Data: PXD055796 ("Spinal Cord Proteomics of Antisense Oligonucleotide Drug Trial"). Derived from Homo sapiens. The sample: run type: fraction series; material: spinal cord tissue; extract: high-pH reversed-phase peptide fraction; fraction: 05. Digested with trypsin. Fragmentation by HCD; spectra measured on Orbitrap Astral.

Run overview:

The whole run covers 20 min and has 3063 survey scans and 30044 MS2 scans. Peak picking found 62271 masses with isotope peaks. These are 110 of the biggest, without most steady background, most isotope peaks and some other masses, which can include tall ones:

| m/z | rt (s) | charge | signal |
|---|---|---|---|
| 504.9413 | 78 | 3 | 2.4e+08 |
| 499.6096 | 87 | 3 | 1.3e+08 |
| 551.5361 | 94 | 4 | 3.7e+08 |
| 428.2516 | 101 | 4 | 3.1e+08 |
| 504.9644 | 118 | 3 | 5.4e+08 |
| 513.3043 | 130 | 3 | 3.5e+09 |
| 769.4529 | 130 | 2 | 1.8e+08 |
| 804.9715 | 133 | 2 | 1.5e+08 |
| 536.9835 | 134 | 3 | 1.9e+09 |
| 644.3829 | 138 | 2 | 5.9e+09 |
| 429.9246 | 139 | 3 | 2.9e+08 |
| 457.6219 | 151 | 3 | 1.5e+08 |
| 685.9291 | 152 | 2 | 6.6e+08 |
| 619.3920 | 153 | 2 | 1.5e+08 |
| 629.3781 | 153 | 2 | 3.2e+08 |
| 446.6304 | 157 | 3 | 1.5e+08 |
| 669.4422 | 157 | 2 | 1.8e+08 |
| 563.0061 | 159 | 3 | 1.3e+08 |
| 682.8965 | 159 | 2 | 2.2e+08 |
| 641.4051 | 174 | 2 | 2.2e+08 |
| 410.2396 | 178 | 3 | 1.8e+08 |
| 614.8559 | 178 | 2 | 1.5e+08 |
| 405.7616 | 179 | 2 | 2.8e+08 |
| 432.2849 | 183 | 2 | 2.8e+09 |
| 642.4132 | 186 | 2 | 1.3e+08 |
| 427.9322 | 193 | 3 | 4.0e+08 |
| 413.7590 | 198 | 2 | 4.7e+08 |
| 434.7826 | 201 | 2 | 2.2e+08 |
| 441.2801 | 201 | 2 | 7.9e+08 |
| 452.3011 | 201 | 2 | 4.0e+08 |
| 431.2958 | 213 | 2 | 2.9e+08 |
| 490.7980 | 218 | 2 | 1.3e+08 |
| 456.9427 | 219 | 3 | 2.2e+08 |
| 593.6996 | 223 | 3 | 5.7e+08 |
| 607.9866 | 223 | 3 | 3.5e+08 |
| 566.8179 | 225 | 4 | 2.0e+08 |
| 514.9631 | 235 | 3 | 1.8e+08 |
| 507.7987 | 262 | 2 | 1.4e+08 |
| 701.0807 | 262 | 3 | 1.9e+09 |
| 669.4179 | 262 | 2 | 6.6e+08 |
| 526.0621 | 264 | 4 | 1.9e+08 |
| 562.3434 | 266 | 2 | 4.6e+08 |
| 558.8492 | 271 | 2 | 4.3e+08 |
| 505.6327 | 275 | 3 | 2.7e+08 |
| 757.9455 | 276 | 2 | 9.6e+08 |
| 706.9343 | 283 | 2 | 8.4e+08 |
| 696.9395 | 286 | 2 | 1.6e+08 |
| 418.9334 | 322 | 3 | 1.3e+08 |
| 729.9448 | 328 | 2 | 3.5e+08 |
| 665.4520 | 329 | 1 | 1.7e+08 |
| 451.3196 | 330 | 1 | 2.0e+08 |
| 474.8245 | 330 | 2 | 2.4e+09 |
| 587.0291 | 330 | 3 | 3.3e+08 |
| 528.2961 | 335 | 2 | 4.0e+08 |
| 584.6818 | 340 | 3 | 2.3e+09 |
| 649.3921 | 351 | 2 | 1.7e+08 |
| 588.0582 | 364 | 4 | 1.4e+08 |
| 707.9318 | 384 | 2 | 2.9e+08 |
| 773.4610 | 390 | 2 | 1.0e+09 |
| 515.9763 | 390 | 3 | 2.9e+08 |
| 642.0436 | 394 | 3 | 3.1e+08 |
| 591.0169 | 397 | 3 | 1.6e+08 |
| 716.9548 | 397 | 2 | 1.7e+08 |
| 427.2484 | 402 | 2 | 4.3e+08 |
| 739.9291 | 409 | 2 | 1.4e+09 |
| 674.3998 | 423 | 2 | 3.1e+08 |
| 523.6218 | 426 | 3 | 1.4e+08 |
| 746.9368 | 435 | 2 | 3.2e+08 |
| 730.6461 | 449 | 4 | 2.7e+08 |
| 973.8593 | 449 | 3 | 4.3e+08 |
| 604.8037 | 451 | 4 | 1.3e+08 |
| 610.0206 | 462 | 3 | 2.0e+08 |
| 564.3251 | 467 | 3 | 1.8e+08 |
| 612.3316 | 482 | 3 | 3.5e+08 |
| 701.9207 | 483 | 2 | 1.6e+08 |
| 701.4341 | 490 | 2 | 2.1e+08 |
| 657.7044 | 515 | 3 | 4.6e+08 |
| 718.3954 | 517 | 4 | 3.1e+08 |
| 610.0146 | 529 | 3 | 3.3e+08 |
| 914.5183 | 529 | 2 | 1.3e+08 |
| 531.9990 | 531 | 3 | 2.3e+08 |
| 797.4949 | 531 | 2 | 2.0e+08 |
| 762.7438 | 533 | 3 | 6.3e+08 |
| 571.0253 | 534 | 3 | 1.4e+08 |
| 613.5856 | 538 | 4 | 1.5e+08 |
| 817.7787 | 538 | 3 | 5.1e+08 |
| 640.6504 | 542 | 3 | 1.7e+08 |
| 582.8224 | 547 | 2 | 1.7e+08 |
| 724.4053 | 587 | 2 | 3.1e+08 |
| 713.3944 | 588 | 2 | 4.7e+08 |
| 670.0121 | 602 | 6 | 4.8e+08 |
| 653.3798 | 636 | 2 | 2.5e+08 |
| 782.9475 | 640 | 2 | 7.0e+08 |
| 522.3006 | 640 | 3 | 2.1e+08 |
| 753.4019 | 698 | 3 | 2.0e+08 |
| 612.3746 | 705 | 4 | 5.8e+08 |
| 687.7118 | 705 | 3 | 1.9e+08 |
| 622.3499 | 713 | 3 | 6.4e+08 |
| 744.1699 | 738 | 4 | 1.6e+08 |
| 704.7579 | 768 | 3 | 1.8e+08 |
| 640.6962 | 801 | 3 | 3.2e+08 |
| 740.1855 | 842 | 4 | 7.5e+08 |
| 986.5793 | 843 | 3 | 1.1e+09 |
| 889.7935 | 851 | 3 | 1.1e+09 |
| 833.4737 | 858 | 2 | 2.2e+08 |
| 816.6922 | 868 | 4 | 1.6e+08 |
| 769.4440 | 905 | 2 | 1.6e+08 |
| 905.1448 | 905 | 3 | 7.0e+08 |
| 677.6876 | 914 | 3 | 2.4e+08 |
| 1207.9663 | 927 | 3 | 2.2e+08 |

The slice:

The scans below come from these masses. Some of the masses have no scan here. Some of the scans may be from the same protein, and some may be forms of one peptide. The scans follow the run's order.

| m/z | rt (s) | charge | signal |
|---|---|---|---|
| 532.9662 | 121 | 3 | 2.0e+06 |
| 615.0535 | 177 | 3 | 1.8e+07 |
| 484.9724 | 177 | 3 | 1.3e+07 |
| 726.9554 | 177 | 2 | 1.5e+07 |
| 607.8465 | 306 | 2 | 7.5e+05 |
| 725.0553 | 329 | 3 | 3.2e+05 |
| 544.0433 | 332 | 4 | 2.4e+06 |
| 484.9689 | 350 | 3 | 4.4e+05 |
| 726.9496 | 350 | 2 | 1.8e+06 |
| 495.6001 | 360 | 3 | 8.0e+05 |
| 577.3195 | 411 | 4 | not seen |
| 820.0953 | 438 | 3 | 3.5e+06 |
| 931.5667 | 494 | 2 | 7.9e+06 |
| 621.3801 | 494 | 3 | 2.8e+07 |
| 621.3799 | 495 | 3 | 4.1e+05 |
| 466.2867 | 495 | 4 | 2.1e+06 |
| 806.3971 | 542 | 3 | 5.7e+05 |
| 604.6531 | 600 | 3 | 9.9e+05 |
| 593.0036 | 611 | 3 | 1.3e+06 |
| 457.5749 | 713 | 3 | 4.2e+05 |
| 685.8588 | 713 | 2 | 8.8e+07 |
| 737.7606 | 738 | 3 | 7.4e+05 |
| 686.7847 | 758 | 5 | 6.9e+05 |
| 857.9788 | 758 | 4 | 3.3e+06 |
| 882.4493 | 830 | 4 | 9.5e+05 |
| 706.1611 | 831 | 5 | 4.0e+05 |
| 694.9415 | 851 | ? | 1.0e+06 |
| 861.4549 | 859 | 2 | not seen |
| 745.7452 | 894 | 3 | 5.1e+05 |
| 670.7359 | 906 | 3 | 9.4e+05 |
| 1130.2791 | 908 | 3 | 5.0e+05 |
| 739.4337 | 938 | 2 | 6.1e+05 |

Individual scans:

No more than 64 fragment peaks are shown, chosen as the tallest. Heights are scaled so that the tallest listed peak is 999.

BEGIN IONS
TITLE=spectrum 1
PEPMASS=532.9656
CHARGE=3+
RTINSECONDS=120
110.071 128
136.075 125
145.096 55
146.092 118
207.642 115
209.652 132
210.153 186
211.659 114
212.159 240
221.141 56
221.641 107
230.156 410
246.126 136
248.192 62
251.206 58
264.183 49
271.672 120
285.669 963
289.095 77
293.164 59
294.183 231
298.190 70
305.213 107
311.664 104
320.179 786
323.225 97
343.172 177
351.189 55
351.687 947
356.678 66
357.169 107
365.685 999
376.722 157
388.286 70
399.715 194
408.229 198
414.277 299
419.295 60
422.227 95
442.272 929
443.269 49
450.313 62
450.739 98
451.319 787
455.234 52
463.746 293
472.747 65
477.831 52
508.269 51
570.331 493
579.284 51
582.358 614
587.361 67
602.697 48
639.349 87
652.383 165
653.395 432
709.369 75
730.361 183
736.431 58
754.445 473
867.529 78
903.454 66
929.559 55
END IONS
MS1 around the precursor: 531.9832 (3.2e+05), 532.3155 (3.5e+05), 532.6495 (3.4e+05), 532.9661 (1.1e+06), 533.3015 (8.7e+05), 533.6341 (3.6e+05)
Matched peaks:
451.319,y1+ +K[+304.2071]
582.358,y2+ +M
653.395,y3+ +A
754.445,y4+ +T
867.529,y5+ +I
442.272,b1+ +[+304.2071]-H
221.641,b1++
570.331,b2+ +Q
285.669,b2++
730.361,b3+ +C[+57.0215]
365.685,b3++
422.227,b4++ +I
472.747,b5++ +T
508.269,b6++ +A
736.431,y4-H2O+
356.678,b3-H2O++
357.169,b3-NH3++
463.746,b5-H2O++
414.277,a1+
289.095,internal QC[+57.0215]
110.071,imm H
305.213,intact tag
What it could be:
- [+304.2071]-HQC[+57.0215]ITAMK[+304.2071]	99%
Source protein: Nuclear pore complex protein Nup98-Nup96 (NUP98, P52948)

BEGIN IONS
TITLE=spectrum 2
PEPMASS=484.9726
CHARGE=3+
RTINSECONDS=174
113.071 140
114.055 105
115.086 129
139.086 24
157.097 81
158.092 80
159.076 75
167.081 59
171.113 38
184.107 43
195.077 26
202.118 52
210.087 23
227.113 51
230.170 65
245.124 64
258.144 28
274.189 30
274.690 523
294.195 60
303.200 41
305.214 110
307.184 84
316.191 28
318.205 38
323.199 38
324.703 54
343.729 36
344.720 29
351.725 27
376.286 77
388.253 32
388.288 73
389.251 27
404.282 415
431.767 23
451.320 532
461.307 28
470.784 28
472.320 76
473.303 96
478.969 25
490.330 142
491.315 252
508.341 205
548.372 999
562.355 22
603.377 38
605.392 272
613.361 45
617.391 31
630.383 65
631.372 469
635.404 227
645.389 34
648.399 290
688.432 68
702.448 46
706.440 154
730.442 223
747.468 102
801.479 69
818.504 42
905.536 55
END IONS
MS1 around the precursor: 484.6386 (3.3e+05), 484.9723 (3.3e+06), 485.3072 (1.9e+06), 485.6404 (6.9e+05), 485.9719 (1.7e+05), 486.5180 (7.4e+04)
Matched peaks:
451.320,y1+ +K[+304.2071]
548.372,y2+ +P
274.690,y2++
635.404,y3+ +S
318.205,y3++
706.440,y4+ +A
404.282,b1+ +[+304.2071]-V
491.315,b2+ +S
648.399,b3+ +R[+0.9840]
324.703,b3++
747.468,b4+ +V
818.504,b5+ +A
905.536,b6+ +S
617.391,y3-H2O+
688.432,y4-H2O+
344.720,y4-H2O++
473.303,b2-H2O+
630.383,b3-H2O+
631.372,b3-NH3+
316.191,b3-NH3++
730.442,b4-NH3+
801.479,b5-NH3+
376.286,a1+
478.969,parent-H2O+++
159.076,internal AS
171.113,internal VA
227.113,internal SR[+0.9840]-H2O
245.124,internal SR[+0.9840]
258.144,internal VAS
305.214,intact tag
What it could be:
- [+304.2071]-VSR[+0.9840]VASPK[+304.2071]	90%
Source protein: Microtubule-associated protein 1B (MAP1B, P46821)

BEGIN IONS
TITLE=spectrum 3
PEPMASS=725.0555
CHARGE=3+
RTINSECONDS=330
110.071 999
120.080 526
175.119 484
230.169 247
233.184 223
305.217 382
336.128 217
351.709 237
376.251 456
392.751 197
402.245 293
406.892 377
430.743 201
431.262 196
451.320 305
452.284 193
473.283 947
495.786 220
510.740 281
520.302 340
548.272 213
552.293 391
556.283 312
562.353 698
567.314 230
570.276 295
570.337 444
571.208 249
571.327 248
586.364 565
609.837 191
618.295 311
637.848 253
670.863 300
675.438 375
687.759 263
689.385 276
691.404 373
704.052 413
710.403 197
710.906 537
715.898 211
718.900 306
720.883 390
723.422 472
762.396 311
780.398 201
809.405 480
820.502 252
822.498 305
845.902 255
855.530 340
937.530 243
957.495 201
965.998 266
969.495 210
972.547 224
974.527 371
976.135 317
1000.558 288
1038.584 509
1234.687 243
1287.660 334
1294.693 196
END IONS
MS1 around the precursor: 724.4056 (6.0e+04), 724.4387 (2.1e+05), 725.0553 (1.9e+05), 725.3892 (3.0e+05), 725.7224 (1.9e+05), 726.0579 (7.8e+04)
Matched peaks:
175.119,y1+ +R
402.245,y3+ +LN
473.283,y4+ +A
586.364,y5+ +L
723.422,y6+ +H
430.743,y7++ +H
376.251,b1+ +[+304.2071]-A
562.353,b3+ +SV
675.438,b4+ +L
822.498,b5+ +F
937.530,b6+ +D
1038.584,b7+ +T
1287.660,y11-CH4SO+
110.071,imm H
120.080,imm F
What it could be:
- [+304.2071]-ASVLFDTM[+15.9949]QHHLALNR	99%
Source protein: Microtubule-associated protein 1B (MAP1B, P46821)

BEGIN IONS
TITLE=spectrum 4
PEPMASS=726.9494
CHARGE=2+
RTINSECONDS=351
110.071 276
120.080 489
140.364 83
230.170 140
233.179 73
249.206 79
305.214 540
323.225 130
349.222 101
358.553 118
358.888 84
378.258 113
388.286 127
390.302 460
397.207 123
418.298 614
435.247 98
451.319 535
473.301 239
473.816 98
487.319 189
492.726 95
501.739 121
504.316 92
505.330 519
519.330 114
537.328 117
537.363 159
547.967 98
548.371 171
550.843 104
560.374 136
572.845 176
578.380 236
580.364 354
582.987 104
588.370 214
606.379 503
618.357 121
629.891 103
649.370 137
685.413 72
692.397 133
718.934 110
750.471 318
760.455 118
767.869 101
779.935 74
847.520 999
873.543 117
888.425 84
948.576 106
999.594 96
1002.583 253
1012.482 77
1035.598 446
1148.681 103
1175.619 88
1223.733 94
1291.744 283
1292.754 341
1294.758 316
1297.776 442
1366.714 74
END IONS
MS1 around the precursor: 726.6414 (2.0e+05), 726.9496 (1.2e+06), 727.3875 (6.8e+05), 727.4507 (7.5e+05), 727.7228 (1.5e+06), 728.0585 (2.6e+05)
Matched peaks:
451.319,y1+ +K[+304.2071]
580.364,y2+ +E
750.471,y4+ +GL
847.520,y5+ +P
948.576,y6+ +T
1035.598,y7+ +S
418.298,b1+ +[+304.2071]-L
505.330,b2+ +S
606.379,b3+ +T
760.455,b5+ +PG
873.543,b6+ +L
1002.583,b7+ +E
487.319,b2-H2O+
588.370,b3-H2O+
685.413,b4-H2O+
390.302,a1+
578.380,a3+
397.207,internal PGLE
305.214,intact tag
What it could be:
- [+304.2071]-LSTPGLEK[+304.2071]	99%
Source protein: Microtubule-associated protein 1B (MAP1B, P46821)

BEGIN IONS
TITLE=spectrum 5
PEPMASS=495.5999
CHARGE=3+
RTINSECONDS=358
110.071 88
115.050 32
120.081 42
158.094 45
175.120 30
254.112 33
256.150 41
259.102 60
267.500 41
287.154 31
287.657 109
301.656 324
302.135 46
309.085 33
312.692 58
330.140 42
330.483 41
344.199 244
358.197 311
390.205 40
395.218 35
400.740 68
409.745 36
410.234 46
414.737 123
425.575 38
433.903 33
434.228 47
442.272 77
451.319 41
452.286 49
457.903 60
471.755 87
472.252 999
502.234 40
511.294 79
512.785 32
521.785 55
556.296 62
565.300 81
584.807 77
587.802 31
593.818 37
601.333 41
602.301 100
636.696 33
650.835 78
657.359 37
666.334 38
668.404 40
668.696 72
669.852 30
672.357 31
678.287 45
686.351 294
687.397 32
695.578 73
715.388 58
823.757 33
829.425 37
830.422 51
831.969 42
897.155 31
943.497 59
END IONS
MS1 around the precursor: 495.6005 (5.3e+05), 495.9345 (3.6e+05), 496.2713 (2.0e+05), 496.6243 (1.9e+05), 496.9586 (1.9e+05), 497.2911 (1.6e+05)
Matched peaks: none made
What it could be: none found

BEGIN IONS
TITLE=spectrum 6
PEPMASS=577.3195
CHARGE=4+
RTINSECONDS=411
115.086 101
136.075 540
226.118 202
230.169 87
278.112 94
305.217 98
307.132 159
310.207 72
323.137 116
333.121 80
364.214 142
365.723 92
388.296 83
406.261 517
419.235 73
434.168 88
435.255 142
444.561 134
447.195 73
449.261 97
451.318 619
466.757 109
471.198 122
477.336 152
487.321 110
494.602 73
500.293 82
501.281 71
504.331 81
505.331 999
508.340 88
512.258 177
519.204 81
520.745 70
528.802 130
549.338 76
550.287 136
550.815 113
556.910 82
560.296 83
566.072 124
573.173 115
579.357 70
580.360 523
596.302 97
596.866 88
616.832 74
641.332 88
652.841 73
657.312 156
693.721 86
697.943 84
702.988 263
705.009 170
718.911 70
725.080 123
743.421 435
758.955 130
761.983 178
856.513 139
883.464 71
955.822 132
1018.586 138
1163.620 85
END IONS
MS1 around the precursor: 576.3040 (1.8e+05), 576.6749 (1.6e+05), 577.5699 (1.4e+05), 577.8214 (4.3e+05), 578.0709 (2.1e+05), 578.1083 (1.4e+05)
Matched peaks:
451.318,y1+ +K[+304.2071]
580.360,y2+ +E
743.421,y3+ +Y
856.513,y4+ +L
406.261,b1+ +[+304.2071]-T
505.331,b2+ +V
487.321,b2-H2O+
477.336,a2+
226.118,internal PQ
333.121,internal M[+15.9949]GQ
434.168,internal TM[+15.9949]GQ
136.075,imm Y
What it could be:
- [+304.2071]-TVPQSSLTM[+15.9949]GQLYEK[+304.2071]	90%
Source protein: Gamma-aminobutyric acid receptor-associated protein-like 2 (GABARAPL2, P60520)

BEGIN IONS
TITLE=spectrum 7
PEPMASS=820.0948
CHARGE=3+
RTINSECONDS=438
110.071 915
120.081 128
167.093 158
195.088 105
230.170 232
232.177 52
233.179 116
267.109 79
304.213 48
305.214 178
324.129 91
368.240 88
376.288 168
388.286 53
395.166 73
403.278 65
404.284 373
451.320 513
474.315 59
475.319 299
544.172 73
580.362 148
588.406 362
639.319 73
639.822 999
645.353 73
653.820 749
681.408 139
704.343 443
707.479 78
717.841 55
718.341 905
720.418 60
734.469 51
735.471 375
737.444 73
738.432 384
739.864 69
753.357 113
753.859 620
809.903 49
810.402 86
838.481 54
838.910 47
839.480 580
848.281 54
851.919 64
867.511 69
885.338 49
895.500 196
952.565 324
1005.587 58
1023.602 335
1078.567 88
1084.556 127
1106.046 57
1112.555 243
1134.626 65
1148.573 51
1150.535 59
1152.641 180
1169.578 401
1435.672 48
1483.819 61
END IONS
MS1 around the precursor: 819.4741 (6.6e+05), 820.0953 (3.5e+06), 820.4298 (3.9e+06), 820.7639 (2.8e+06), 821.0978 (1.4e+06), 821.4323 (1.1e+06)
Matched peaks:
451.320,y1+ +K[+304.2071]
580.362,y2+ +E
681.408,y3+ +T
738.432,y4+ +G
839.480,y5+ +T
952.565,y6+ +L
1023.602,y7+ +A
1152.641,y8+ +E
645.353,y9++ +H
404.284,b1+ +[+304.2071]-V
475.319,b2+ +A
588.406,b3+ +L
735.471,b4+ +F
895.500,b5+ +C[+57.0215]
1112.555,b7+ +GC[+57.0215]
1169.578,b8+ +G
653.820,b9++ +H
1435.672,b10+ +E
718.341,b10++
753.859,b11++ +A
810.402,b12++ +L
720.418,y4-H2O+
1005.587,y7-H2O+
1134.626,y8-H2O+
851.919,b13-H2O++
376.288,a1+
707.479,a4+
867.511,a5+
1084.556,a7+
167.093,internal GH-CO
195.088,internal GH
267.109,internal HE
324.129,internal GHE
395.166,internal GHEA
110.071,imm H
120.081,imm F
305.214,intact tag
What it could be:
- [+304.2071]-VALFC[+57.0215]GC[+57.0215]GHEALTGTEK[+304.2071]	99%
Source protein: Myelin proteolipid protein (PLP1, P60201)

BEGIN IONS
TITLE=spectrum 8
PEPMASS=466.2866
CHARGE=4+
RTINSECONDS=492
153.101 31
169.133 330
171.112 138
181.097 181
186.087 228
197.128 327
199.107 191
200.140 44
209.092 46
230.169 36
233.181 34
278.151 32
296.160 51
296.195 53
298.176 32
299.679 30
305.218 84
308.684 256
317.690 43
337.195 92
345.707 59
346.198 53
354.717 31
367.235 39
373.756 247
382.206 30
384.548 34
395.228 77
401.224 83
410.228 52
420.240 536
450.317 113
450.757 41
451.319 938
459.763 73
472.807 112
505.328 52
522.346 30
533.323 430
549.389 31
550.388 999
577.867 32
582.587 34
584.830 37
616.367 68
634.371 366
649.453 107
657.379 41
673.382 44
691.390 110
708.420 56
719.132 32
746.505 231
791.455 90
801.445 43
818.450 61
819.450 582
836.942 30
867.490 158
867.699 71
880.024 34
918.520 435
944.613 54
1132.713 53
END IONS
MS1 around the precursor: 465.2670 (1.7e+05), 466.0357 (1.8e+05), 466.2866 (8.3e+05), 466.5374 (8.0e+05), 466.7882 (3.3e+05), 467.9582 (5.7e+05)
Matched peaks:
451.319,y1+ +K[+304.2071]
550.388,y2+ +V
649.453,y3+ +V
746.505,y4+ +P
373.756,y4++
944.613,y6+ +PT
472.807,y6++
522.346,y7++ +V
420.240,b1+ +[+304.2071]-D
533.323,b2+ +L
634.371,b3+ +T
691.390,b4+ +G
819.450,b5+ +Q
918.520,b6+ +V
616.367,b3-H2O+
673.382,b4-H2O+
801.445,b5-H2O+
505.328,a2+
791.455,a5+
169.133,internal VP-CO
171.112,internal PT-CO
181.097,internal PT-H2O
186.087,internal GQ
197.128,internal VP
199.107,internal PT
278.151,internal PTP-H2O
296.160,internal PTP
296.195,internal PVV
298.176,internal VPT
382.206,internal GQVP
395.228,internal VPTP
What it could be:
- [+304.2071]-DLTGQVPTPVVK[+304.2071]	99%
Source protein: Microtubule-associated protein 1B (MAP1B, P46821)

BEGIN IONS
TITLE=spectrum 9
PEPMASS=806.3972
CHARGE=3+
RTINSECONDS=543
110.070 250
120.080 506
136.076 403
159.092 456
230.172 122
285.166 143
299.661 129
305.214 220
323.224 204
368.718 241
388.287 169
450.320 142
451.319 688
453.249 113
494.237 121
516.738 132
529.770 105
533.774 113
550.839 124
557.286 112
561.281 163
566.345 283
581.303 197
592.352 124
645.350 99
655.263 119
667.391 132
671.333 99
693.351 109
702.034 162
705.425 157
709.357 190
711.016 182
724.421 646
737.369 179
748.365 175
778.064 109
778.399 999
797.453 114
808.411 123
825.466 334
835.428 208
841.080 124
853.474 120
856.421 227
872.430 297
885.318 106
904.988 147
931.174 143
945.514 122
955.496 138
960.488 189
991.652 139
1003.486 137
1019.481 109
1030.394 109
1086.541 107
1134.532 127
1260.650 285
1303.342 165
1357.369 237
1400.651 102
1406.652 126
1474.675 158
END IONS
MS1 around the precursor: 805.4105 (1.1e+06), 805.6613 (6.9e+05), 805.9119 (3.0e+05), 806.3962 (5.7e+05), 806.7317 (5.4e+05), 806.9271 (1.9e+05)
Matched peaks:
451.319,y1+ +K[+304.2071]
566.345,y2+ +N[+0.9840]
667.391,y3+ +T
724.421,y4+ +G
825.466,y5+ +T
581.303,b2+ +[+304.2071]-EM[+15.9949]
709.357,b3+ +Q
872.430,b4+ +Y
1019.481,b5+ +F
1406.652,b8+ +MQQ
955.496,b5-CH4SO+
120.080,imm F
136.076,imm Y
159.092,imm W
305.214,intact tag
What it could be:
- [+304.2071]-EM[+15.9949]QYFMQQWTGTN[+0.9840]K[+304.2071]	85%
- [+304.2071]-EMQYFM[+15.9949]QQWTGTN[+0.9840]K[+304.2071]	10%
Source protein: Microtubule-associated protein 1B (MAP1B, P46821)

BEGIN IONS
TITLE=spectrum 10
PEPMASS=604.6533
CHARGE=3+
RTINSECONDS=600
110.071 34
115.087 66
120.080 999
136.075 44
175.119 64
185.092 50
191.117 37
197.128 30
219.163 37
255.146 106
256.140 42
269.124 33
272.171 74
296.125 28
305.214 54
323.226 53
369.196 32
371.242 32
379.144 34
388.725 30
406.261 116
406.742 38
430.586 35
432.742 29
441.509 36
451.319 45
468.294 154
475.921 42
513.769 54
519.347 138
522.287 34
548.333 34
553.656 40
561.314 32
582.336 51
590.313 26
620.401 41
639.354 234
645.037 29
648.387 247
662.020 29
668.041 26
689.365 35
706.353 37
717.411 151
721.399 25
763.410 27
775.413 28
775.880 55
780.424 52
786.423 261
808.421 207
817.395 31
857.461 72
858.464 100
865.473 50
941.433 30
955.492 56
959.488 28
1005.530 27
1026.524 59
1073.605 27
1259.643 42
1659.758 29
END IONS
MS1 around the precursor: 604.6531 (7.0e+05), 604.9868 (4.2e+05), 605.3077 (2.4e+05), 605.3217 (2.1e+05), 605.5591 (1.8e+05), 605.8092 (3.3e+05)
Matched peaks:
175.119,y1+ +R
272.171,y2+ +P
371.242,y3+ +V
468.294,y4+ +P
582.336,y5+ +N
639.354,y6+ +G
786.423,y7+ +F
857.461,y8+ +A
406.261,b1+ +[+304.2071]-T
519.347,b2+ +L
648.387,b3+ +E
808.421,b4+ +C[+57.0215]
955.492,b5+ +F
1026.524,b6+ +A
255.146,y2-NH3+
620.401,a3+
780.424,a4+
197.128,internal PV
269.124,internal GNP
379.144,internal C[+57.0215]FA
120.080,imm F
305.214,intact tag
What it could be:
- [+304.2071]-TLEC[+57.0215]FAFGNPVPR	99%
Source protein: Contactin-2 (CNTN2, Q02246)

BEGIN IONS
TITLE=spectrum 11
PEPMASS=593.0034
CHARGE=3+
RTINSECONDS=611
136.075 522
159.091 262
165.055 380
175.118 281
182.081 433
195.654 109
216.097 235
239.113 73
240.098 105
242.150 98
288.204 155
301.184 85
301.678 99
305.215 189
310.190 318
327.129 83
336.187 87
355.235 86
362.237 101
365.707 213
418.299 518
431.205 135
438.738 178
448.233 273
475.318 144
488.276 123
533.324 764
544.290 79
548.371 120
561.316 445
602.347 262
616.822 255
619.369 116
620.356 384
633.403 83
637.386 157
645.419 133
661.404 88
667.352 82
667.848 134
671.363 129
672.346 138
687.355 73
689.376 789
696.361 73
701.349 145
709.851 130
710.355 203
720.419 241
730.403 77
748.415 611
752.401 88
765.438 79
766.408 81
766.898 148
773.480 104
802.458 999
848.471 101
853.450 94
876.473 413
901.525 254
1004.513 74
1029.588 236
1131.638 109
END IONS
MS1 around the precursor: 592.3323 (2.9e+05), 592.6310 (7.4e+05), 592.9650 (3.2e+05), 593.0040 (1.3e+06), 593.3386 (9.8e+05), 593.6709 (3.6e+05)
Matched peaks:
175.118,y1+ +R
288.204,y2+ +L
448.233,y3+ +C[+57.0215]
561.316,y4+ +L
689.376,y5+ +Q
802.458,y6+ +L
901.525,y7+ +V
1029.588,y8+ +Q
418.299,b1+ +[+304.2071]-L
533.324,b2+ +D
620.356,b3+ +S
748.415,b4+ +Q
876.473,b5+ +Q
431.205,y3-NH3+
544.290,y4-NH3+
672.346,y5-NH3+
602.347,b3-H2O+
730.403,b4-H2O+
720.419,a4+
216.097,internal SQ
242.150,internal LQ
355.235,internal LQL
305.215,intact tag
What it could be:
- [+304.2071]-LDSQQVLQLC[+57.0215]LR	99%
Source protein: BLOC-1-related complex subunit 5 (BORCS5, Q969J3)

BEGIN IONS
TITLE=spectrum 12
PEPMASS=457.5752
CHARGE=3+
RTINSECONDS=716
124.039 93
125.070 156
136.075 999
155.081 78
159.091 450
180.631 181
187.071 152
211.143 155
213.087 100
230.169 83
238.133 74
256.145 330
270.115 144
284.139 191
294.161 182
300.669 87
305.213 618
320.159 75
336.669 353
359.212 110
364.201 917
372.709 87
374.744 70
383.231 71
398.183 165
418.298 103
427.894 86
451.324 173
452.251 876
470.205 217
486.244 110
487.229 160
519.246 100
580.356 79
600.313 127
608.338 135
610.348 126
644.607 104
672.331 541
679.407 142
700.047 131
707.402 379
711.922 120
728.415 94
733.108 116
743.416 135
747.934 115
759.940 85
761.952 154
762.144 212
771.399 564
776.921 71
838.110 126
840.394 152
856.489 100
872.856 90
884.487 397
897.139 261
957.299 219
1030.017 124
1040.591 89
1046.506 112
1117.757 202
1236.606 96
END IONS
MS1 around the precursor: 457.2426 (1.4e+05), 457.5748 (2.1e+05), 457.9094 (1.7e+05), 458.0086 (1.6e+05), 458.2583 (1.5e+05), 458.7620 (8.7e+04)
Matched peaks:
487.229,y4+
600.313,y5+ +L
452.251,b1+ +[+304.2071]-M[+15.9949]
672.331,b3+ +YG
771.399,b4+ +V
884.487,b5+ +L
187.071,y2-NH3+
470.205,y4-NH3+
608.338,b3-CH4SO+
707.402,b4-CH4SO+
856.489,a5+
320.159,internal YGV
398.183,internal PWN
136.075,imm Y
159.091,imm W
305.213,intact tag
What it could be:
- [+304.2071]-M[+15.9949]YGVLPWNA	98%
Source protein: Myelin proteolipid protein (PLP1, P60201)

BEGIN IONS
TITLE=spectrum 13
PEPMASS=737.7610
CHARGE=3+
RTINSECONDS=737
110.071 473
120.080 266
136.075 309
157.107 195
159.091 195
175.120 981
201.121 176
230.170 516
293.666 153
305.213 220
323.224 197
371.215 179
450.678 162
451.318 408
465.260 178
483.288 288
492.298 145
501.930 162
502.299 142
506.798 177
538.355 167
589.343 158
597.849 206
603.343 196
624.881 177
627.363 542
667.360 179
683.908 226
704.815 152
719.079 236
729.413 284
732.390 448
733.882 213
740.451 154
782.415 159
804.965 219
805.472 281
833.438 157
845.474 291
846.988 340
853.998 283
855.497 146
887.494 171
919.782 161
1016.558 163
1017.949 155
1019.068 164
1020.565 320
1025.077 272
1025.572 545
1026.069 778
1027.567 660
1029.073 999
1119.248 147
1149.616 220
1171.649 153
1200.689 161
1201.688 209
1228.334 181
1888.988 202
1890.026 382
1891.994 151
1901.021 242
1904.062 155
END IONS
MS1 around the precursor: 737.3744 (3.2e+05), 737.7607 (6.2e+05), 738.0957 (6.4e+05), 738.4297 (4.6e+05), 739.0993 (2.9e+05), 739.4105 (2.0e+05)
Matched peaks:
175.120,y1+ +R
502.299,y4+ +IVD
603.343,y5+ +T
732.390,y6+ +E
845.474,y7+ +L
1200.689,y10+ +LEI
627.363,b5++
683.908,b6++ +I
740.451,b7++ +L
804.965,b8++ +E
855.497,b9++ +T
1019.068,b12++ +IVD
157.107,y1-H2O+
293.666,y5-NH3++
846.988,b9-NH3++
305.213,intact tag
805.472,b8++ M+1
1201.688,y10+ M+1
What it could be:
- [+304.2071]-C[+57.0215]NK[+304.2071]LEILETIVDR	99%
Source protein: 5'-AMP-activated protein kinase subunit gamma-2 (PRKAG2, Q9UGJ0)

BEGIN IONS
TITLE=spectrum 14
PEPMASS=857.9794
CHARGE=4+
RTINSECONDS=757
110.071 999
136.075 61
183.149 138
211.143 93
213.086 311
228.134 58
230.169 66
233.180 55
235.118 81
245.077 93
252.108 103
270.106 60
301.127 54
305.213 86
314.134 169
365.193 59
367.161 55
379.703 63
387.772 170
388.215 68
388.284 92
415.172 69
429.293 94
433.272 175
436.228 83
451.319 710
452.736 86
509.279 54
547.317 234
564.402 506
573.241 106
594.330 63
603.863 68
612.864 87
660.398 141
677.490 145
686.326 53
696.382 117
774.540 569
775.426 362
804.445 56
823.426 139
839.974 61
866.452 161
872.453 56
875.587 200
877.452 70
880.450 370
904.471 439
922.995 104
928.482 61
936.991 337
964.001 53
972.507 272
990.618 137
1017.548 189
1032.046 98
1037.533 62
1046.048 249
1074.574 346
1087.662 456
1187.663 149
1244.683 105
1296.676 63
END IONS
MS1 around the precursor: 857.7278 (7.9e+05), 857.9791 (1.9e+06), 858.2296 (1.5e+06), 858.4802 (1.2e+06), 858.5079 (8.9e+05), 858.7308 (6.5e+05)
Matched peaks:
451.319,y1+ +K[+304.2071]
564.402,y2+ +I
677.490,y3+ +I
774.540,y4+ +P
387.772,y4++
875.587,y5+ +T
990.618,y6+ +D
1087.662,y7+ +P
612.864,y8++ +H
804.445,y19+++
433.272,b1+ +[+304.2071]-Q
547.317,b2+ +N
660.398,b3+ +L
775.426,b4+ +D
904.471,b5+ +E
1017.548,b6+ +L
1074.574,b7+ +G
1187.663,b8+ +I
1244.683,b9+ +G
823.426,b12++ +TYH
880.450,b13++ +N
936.991,b14++ +I
972.507,b15++ +A
1046.048,b16++ +F
429.293,y5-H2O++
603.863,y8-H2O++
928.482,b14-NH3++
964.001,b15-NH3++
1037.533,b16-NH3++
183.149,internal PI-CO
211.143,internal PI
213.086,internal PD
228.134,internal NL
235.118,internal HP
245.077,internal DE
252.108,internal HN
301.127,internal YH
314.134,internal PDT
365.193,internal HNI
415.172,internal YHN
436.228,internal HNIA
110.071,imm H
136.075,imm Y
305.213,intact tag
What it could be:
- [+304.2071]-QNLDELGIGTYHNIAFIHPDTPIIK[+304.2071] picked at isotope +1	99%
Source protein: 5'-AMP-activated protein kinase subunit gamma-2 (PRKAG2, Q9UGJ0)

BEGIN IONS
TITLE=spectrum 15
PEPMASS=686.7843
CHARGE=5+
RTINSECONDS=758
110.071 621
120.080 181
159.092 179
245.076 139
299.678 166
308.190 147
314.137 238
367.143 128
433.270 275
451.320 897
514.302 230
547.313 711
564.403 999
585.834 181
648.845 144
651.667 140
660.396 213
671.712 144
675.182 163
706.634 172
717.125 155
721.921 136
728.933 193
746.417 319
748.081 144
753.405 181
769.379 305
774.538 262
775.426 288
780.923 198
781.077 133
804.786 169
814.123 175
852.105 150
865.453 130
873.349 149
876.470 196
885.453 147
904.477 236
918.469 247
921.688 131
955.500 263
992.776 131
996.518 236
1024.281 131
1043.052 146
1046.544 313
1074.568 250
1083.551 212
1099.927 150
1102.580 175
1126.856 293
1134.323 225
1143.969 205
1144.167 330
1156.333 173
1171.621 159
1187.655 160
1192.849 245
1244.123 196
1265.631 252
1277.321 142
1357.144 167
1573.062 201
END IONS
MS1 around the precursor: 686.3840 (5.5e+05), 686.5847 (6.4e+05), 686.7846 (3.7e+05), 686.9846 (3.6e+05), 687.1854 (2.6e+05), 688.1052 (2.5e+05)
Matched peaks:
451.320,y1+ +K[+304.2071]
564.403,y2+ +I
774.538,y4+ +PI
433.270,b1+ +[+304.2071]-Q
547.313,b2+ +N
660.396,b3+ +L
775.426,b4+ +D
904.477,b5+ +E
1074.568,b7+ +LG
1187.655,b8+ +I
1102.580,b17++
781.077,b18+++ +H
885.453,b21+++ +PDT
955.500,b23+++ +PI
876.470,a5+
110.071,imm H
120.080,imm F
What it could be:
- [+304.2071]-QNLDELGIGTYHNIAFIHPDTPIIK[+304.2071] picked at isotope +2	98%
Source protein: 5'-AMP-activated protein kinase subunit gamma-2 (PRKAG2, Q9UGJ0)

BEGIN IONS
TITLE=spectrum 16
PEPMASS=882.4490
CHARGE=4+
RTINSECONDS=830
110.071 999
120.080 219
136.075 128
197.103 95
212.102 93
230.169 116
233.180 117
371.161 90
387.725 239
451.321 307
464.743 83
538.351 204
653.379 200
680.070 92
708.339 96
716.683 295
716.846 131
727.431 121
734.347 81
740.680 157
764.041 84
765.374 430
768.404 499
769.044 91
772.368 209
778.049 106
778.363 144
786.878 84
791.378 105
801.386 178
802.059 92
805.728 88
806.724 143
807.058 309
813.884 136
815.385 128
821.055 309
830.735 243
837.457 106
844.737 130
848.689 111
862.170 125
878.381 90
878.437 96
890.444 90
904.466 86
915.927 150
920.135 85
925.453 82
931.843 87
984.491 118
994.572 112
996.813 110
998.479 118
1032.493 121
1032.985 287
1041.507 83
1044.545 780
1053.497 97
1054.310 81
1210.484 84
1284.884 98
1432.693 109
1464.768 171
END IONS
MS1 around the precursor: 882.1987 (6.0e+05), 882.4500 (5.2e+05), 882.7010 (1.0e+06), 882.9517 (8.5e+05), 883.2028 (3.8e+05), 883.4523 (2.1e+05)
Matched peaks:
451.321,y1+ +K[+304.2071]
538.351,y2+ +S
653.379,y3+ +D
768.404,y4+ +D
994.572,y6+ +LL
387.725,b4++
786.878,b10++
778.049,b17+++
821.055,b18+++ +E
844.737,b19+++ +A
920.135,b21+++ +LL
996.813,b23+++ +DD
464.743,b6-H2O++
778.363,b10-NH3++
813.884,b11-NH3++
915.927,b13-NH3++
1032.493,b15-H2O++
1032.985,b15-NH3++
110.071,imm H
120.080,imm F
136.075,imm Y
What it could be:
- [+304.2071]-TRPDGN[+0.9840]C[+57.0215]FYRAFGFSHLEALLDDSK[+304.2071] picked at isotope +1	90%
Source protein: Ubiquitin thioesterase OTUB1 (OTUB1, Q96FW1)

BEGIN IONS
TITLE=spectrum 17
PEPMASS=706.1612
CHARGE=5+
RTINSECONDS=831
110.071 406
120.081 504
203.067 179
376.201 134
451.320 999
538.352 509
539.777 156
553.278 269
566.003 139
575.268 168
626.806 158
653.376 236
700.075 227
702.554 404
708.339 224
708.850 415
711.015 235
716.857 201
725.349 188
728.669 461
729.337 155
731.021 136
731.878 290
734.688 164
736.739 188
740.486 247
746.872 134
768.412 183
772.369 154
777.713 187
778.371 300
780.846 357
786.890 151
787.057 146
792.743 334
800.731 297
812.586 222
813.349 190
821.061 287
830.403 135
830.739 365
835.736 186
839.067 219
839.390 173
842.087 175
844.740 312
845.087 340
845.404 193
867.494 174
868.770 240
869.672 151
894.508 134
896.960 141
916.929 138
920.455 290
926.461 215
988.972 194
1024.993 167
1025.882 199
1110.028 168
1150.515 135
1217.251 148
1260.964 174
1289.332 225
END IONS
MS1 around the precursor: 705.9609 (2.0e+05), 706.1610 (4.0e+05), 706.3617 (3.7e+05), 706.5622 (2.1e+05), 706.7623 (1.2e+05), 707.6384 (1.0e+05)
Matched peaks:
451.320,y1+ +K[+304.2071]
538.352,y2+ +S
653.376,y3+ +D
768.412,y4+ +D
786.890,b10++
1110.028,b16++
821.061,b18+++ +LE
844.740,b19+++ +A
778.371,b10-NH3++
988.972,b14-H2O++
702.554,parent-NH3^5
110.071,imm H
120.081,imm F
What it could be:
- [+304.2071]-TRPDGN[+0.9840]C[+57.0215]FYRAFGFSHLEALLDDSK[+304.2071] picked at isotope +1	65%
- [+304.2071]-TRPDGNC[+57.0215]FYRAFGFSHLEALLDDSK[+304.2071] picked at isotope +2	10%
- other	25%
Source protein: Ubiquitin thioesterase OTUB1 (OTUB1, Q96FW1), if the peptide is right

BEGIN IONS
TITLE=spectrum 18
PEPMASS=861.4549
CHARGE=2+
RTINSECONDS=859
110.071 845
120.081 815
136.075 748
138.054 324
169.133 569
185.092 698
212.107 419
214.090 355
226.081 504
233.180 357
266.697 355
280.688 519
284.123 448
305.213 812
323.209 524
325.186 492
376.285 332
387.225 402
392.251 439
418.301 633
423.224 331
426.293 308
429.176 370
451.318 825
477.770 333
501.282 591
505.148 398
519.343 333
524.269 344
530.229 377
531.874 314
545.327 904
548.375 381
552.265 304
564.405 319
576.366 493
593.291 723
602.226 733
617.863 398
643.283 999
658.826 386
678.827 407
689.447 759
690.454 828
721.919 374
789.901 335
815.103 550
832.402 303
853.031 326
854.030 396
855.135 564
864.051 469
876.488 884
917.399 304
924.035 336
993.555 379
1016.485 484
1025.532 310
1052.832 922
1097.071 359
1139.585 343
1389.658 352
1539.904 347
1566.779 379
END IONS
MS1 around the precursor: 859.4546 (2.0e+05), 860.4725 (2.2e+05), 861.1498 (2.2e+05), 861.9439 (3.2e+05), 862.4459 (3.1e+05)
Matched peaks: none made
What it could be: unidentified

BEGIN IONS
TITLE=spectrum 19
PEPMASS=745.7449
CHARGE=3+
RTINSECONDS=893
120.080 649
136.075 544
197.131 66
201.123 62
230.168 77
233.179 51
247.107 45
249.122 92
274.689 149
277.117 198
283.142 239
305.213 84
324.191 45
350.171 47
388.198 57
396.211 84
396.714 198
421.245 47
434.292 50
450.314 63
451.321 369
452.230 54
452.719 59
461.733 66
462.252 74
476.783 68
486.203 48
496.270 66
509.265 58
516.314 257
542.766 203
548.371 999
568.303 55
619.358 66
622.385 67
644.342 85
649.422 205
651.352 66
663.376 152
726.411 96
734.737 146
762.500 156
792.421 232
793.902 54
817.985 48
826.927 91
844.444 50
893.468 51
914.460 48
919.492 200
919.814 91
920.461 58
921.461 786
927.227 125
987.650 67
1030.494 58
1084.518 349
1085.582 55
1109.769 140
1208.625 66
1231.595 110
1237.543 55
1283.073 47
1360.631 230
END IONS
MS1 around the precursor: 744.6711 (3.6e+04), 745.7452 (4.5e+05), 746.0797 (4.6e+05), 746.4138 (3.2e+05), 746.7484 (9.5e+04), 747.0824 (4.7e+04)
Matched peaks:
451.321,y1+ +K[+304.2071]
548.371,y2+ +P
274.689,y2++
649.422,y3+ +T
762.500,y4+ +L
516.314,b2+ +[+304.2071]-PN
663.376,b3+ +F
792.421,b4+ +E
921.461,b5+ +E
1084.518,b6+ +Y
1231.595,b7+ +F
1360.631,b8+ +E
434.292,y1-NH3+
893.468,a5+
249.122,internal FE-CO
277.117,internal FE
120.080,imm F
136.075,imm Y
305.213,intact tag
What it could be:
- [+304.2071]-PNFEEYFEILTPK[+304.2071]	99%
Source protein: Guanylate cyclase soluble subunit alpha-1 (GUCY1A1, Q02108)

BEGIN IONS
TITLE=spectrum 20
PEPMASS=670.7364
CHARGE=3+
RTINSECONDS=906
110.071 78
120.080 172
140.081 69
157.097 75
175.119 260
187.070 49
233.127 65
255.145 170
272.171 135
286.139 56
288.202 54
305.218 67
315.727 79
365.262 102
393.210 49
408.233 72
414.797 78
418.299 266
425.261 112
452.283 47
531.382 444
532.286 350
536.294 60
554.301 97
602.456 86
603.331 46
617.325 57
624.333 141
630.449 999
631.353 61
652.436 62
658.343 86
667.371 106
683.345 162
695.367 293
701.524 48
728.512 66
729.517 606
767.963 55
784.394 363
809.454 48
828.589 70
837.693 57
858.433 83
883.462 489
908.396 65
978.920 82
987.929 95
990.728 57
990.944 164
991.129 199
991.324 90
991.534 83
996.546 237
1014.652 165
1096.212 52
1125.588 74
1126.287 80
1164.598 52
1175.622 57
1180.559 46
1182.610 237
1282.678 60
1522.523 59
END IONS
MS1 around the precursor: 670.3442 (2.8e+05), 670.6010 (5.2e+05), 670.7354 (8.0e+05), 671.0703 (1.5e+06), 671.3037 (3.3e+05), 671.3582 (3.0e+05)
Matched peaks:
175.119,y1+ +R
288.202,y2+ +L
425.261,y3+ +H
554.301,y4+ +E
683.345,y5+ +E
784.394,y6+ +T
883.462,y7+ +V
996.546,y8+ +I
1125.588,y9+ +E
1182.610,y10+ +G
418.299,b1+ +[+304.2071]-L
531.382,b2+ +L
630.449,b3+ +V
729.517,b4+ +V
828.589,b5+ +V
1014.652,b7+ +GE
408.233,y3-NH3+
536.294,y4-H2O+
1164.598,y10-H2O+
602.456,a3+
701.524,a4+
157.097,internal VG
187.070,internal GE
286.139,internal VGE
110.071,imm H
What it could be:
- [+304.2071]-LLVVVGEIVTEEHLR	99%
Source protein: Microtubule-associated protein 1B (MAP1B, P46821)

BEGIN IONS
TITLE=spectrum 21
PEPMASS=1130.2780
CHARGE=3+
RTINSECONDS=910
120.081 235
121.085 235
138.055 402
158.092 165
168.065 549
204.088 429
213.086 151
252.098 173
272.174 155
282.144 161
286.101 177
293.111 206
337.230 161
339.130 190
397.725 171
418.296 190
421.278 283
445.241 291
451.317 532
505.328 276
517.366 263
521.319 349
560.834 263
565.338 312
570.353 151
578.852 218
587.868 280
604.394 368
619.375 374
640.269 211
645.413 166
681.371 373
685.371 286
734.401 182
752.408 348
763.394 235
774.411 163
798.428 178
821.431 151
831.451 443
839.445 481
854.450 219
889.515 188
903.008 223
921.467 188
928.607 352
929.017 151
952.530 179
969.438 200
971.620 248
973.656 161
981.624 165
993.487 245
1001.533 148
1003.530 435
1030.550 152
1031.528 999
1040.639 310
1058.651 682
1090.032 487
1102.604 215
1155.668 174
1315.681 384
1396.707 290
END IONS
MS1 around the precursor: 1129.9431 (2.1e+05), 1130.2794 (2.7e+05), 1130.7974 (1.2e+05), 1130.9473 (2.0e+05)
Matched peaks:
451.317,y1+ +K[+304.2071]
681.371,y3+ +DD
752.408,y4+ +A
839.445,y5+ +S
952.530,y6+ +L
1315.681,y9+ +ESF
517.366,b2+ +[+304.2071]-VL
604.394,b3+ +S
734.401,y4-H2O+
821.431,y5-H2O+
1040.639,b7-NH3+
282.144,internal SPP
421.278,internal PPLI
120.081,imm F
What it could be:
- [+304.2071]-VLSPLRSPPLIGSESAYESFLSADDK[+304.2071] picked at isotope +2	90%
Source protein: Microtubule-associated protein 1B (MAP1B, P46821)

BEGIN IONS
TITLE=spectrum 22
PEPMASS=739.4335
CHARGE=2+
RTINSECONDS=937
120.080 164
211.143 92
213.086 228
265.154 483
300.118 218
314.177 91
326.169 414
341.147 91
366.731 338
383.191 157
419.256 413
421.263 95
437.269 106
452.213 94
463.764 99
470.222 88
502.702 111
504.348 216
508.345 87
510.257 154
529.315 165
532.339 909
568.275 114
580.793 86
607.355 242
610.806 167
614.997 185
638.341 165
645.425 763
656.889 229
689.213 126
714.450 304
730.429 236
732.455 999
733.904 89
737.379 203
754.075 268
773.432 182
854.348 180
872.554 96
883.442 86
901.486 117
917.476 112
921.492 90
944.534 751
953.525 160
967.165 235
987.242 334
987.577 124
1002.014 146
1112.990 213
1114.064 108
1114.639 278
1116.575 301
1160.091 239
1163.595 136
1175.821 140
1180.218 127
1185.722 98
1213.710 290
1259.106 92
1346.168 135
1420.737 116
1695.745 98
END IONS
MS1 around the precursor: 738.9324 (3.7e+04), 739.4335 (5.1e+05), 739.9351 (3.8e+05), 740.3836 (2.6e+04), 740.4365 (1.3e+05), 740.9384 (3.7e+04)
Matched peaks:
265.154,y2+ +VF
419.256,b1+ +[+304.2071]-N
532.339,b2+ +L
645.425,b3+ +I
732.455,b4+ +S
944.534,b6+ +PD
1114.639,b8+ +LG
1213.710,b9+ +V
714.450,b4-H2O+
504.348,a2+
730.429,parent-H2O++
213.086,internal PD
300.118,internal SPD
326.169,internal PDL
383.191,internal PDLG
120.080,imm F
What it could be:
- [+304.2071]-NLISPDLGVVF	99%
Source protein: Microtubule-associated protein 1B (MAP1B, P46821)

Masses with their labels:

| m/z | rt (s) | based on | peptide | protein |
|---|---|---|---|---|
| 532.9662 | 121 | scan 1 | [+304.2071]-HQC[+57.0215]ITAMK[+304.2071] | NUP98 |
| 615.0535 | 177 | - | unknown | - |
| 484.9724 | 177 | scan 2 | [+304.2071]-VSR[+0.9840]VASPK[+304.2071] | MAP1B |
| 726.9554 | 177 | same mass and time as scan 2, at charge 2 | [+304.2071]-VSR[+0.9840]VASPK[+304.2071] | MAP1B |
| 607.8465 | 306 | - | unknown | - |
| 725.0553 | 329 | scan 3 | [+304.2071]-ASVLFDTM[+15.9949]QHHLALNR | MAP1B |
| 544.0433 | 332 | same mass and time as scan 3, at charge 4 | [+304.2071]-ASVLFDTM[+15.9949]QHHLALNR | MAP1B |
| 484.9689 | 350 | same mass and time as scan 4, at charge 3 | [+304.2071]-LSTPGLEK[+304.2071] | MAP1B |
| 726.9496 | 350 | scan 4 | [+304.2071]-LSTPGLEK[+304.2071] | MAP1B |
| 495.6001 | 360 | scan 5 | unknown | - |
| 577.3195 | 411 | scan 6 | [+304.2071]-TVPQSSLTM[+15.9949]GQLYEK[+304.2071] | GABARAPL2 |
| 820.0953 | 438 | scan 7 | [+304.2071]-VALFC[+57.0215]GC[+57.0215]GHEALTGTEK[+304.2071] | PLP1 |
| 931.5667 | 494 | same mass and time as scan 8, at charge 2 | [+304.2071]-DLTGQVPTPVVK[+304.2071] | MAP1B |
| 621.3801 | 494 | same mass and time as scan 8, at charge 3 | [+304.2071]-DLTGQVPTPVVK[+304.2071] | MAP1B |
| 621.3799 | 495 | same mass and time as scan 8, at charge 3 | [+304.2071]-DLTGQVPTPVVK[+304.2071] | MAP1B |
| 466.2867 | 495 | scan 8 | [+304.2071]-DLTGQVPTPVVK[+304.2071] | MAP1B |
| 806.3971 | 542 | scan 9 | [+304.2071]-EM[+15.9949]QYFMQQWTGTN[+0.9840]K[+304.2071] (site uncertain) | MAP1B |
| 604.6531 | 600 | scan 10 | [+304.2071]-TLEC[+57.0215]FAFGNPVPR | CNTN2 |
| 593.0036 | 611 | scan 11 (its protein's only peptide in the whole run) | [+304.2071]-LDSQQVLQLC[+57.0215]LR | BORCS5 (rests on one peptide) |
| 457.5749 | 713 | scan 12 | [+304.2071]-M[+15.9949]YGVLPWNA | PLP1 |
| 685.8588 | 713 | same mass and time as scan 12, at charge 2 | [+304.2071]-M[+15.9949]YGVLPWNA | PLP1 |
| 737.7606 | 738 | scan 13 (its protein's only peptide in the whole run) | [+304.2071]-C[+57.0215]NK[+304.2071]LEILETIVDR | PRKAG2 (rests on one peptide) |
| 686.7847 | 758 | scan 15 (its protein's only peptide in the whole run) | [+304.2071]-QNLDELGIGTYHNIAFIHPDTPIIK[+304.2071] picked at isotope +2 | PRKAG2 (rests on one peptide) |
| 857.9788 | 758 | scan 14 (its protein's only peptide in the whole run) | [+304.2071]-QNLDELGIGTYHNIAFIHPDTPIIK[+304.2071] picked at isotope +1 | PRKAG2 (rests on one peptide) |
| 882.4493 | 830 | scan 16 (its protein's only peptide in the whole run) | [+304.2071]-TRPDGN[+0.9840]C[+57.0215]FYRAFGFSHLEALLDDSK[+304.2071] picked at isotope +1 | OTUB1 (rests on one peptide) |
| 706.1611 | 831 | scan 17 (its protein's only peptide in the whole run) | [+304.2071]-TRPDGN[+0.9840]C[+57.0215]FYRAFGFSHLEALLDDSK[+304.2071] picked at isotope +1 (uncertain) | OTUB1, if the peptide is right (rests on one peptide) |
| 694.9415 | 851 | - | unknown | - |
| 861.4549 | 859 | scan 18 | unknown | - |
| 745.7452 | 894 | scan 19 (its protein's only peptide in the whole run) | [+304.2071]-PNFEEYFEILTPK[+304.2071] | GUCY1A1 (rests on one peptide) |
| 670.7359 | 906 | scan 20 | [+304.2071]-LLVVVGEIVTEEHLR | MAP1B |
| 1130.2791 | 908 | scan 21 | [+304.2071]-VLSPLRSPPLIGSESAYESFLSADDK[+304.2071] picked at isotope +2 | MAP1B |
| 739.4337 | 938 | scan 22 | [+304.2071]-NLISPDLGVVF | MAP1B |

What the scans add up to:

- Scans 2, 3, 4, 8, 9, 20, 21 and 22: 8 peptides of Microtubule-associated protein 1B (MAP1B, P46821). These scans cover residues 39-53, 348-358, 433-446, 520-531, 1394-1419, 1834-1849, 1851-1858 and 2284-2291 of its 2468 residues.
- Scans 7 and 12: 2 peptides of Myelin proteolipid protein (PLP1, P60201). These scans cover residues 29-45 and 206-214 of its 277 residues.
- Scans 13, 14 and 15: 2 peptides of 5'-AMP-activated protein kinase subunit gamma-2 (PRKAG2, Q9UGJ0). These scans cover residues 423-447 and 511-523 of its 569 residues.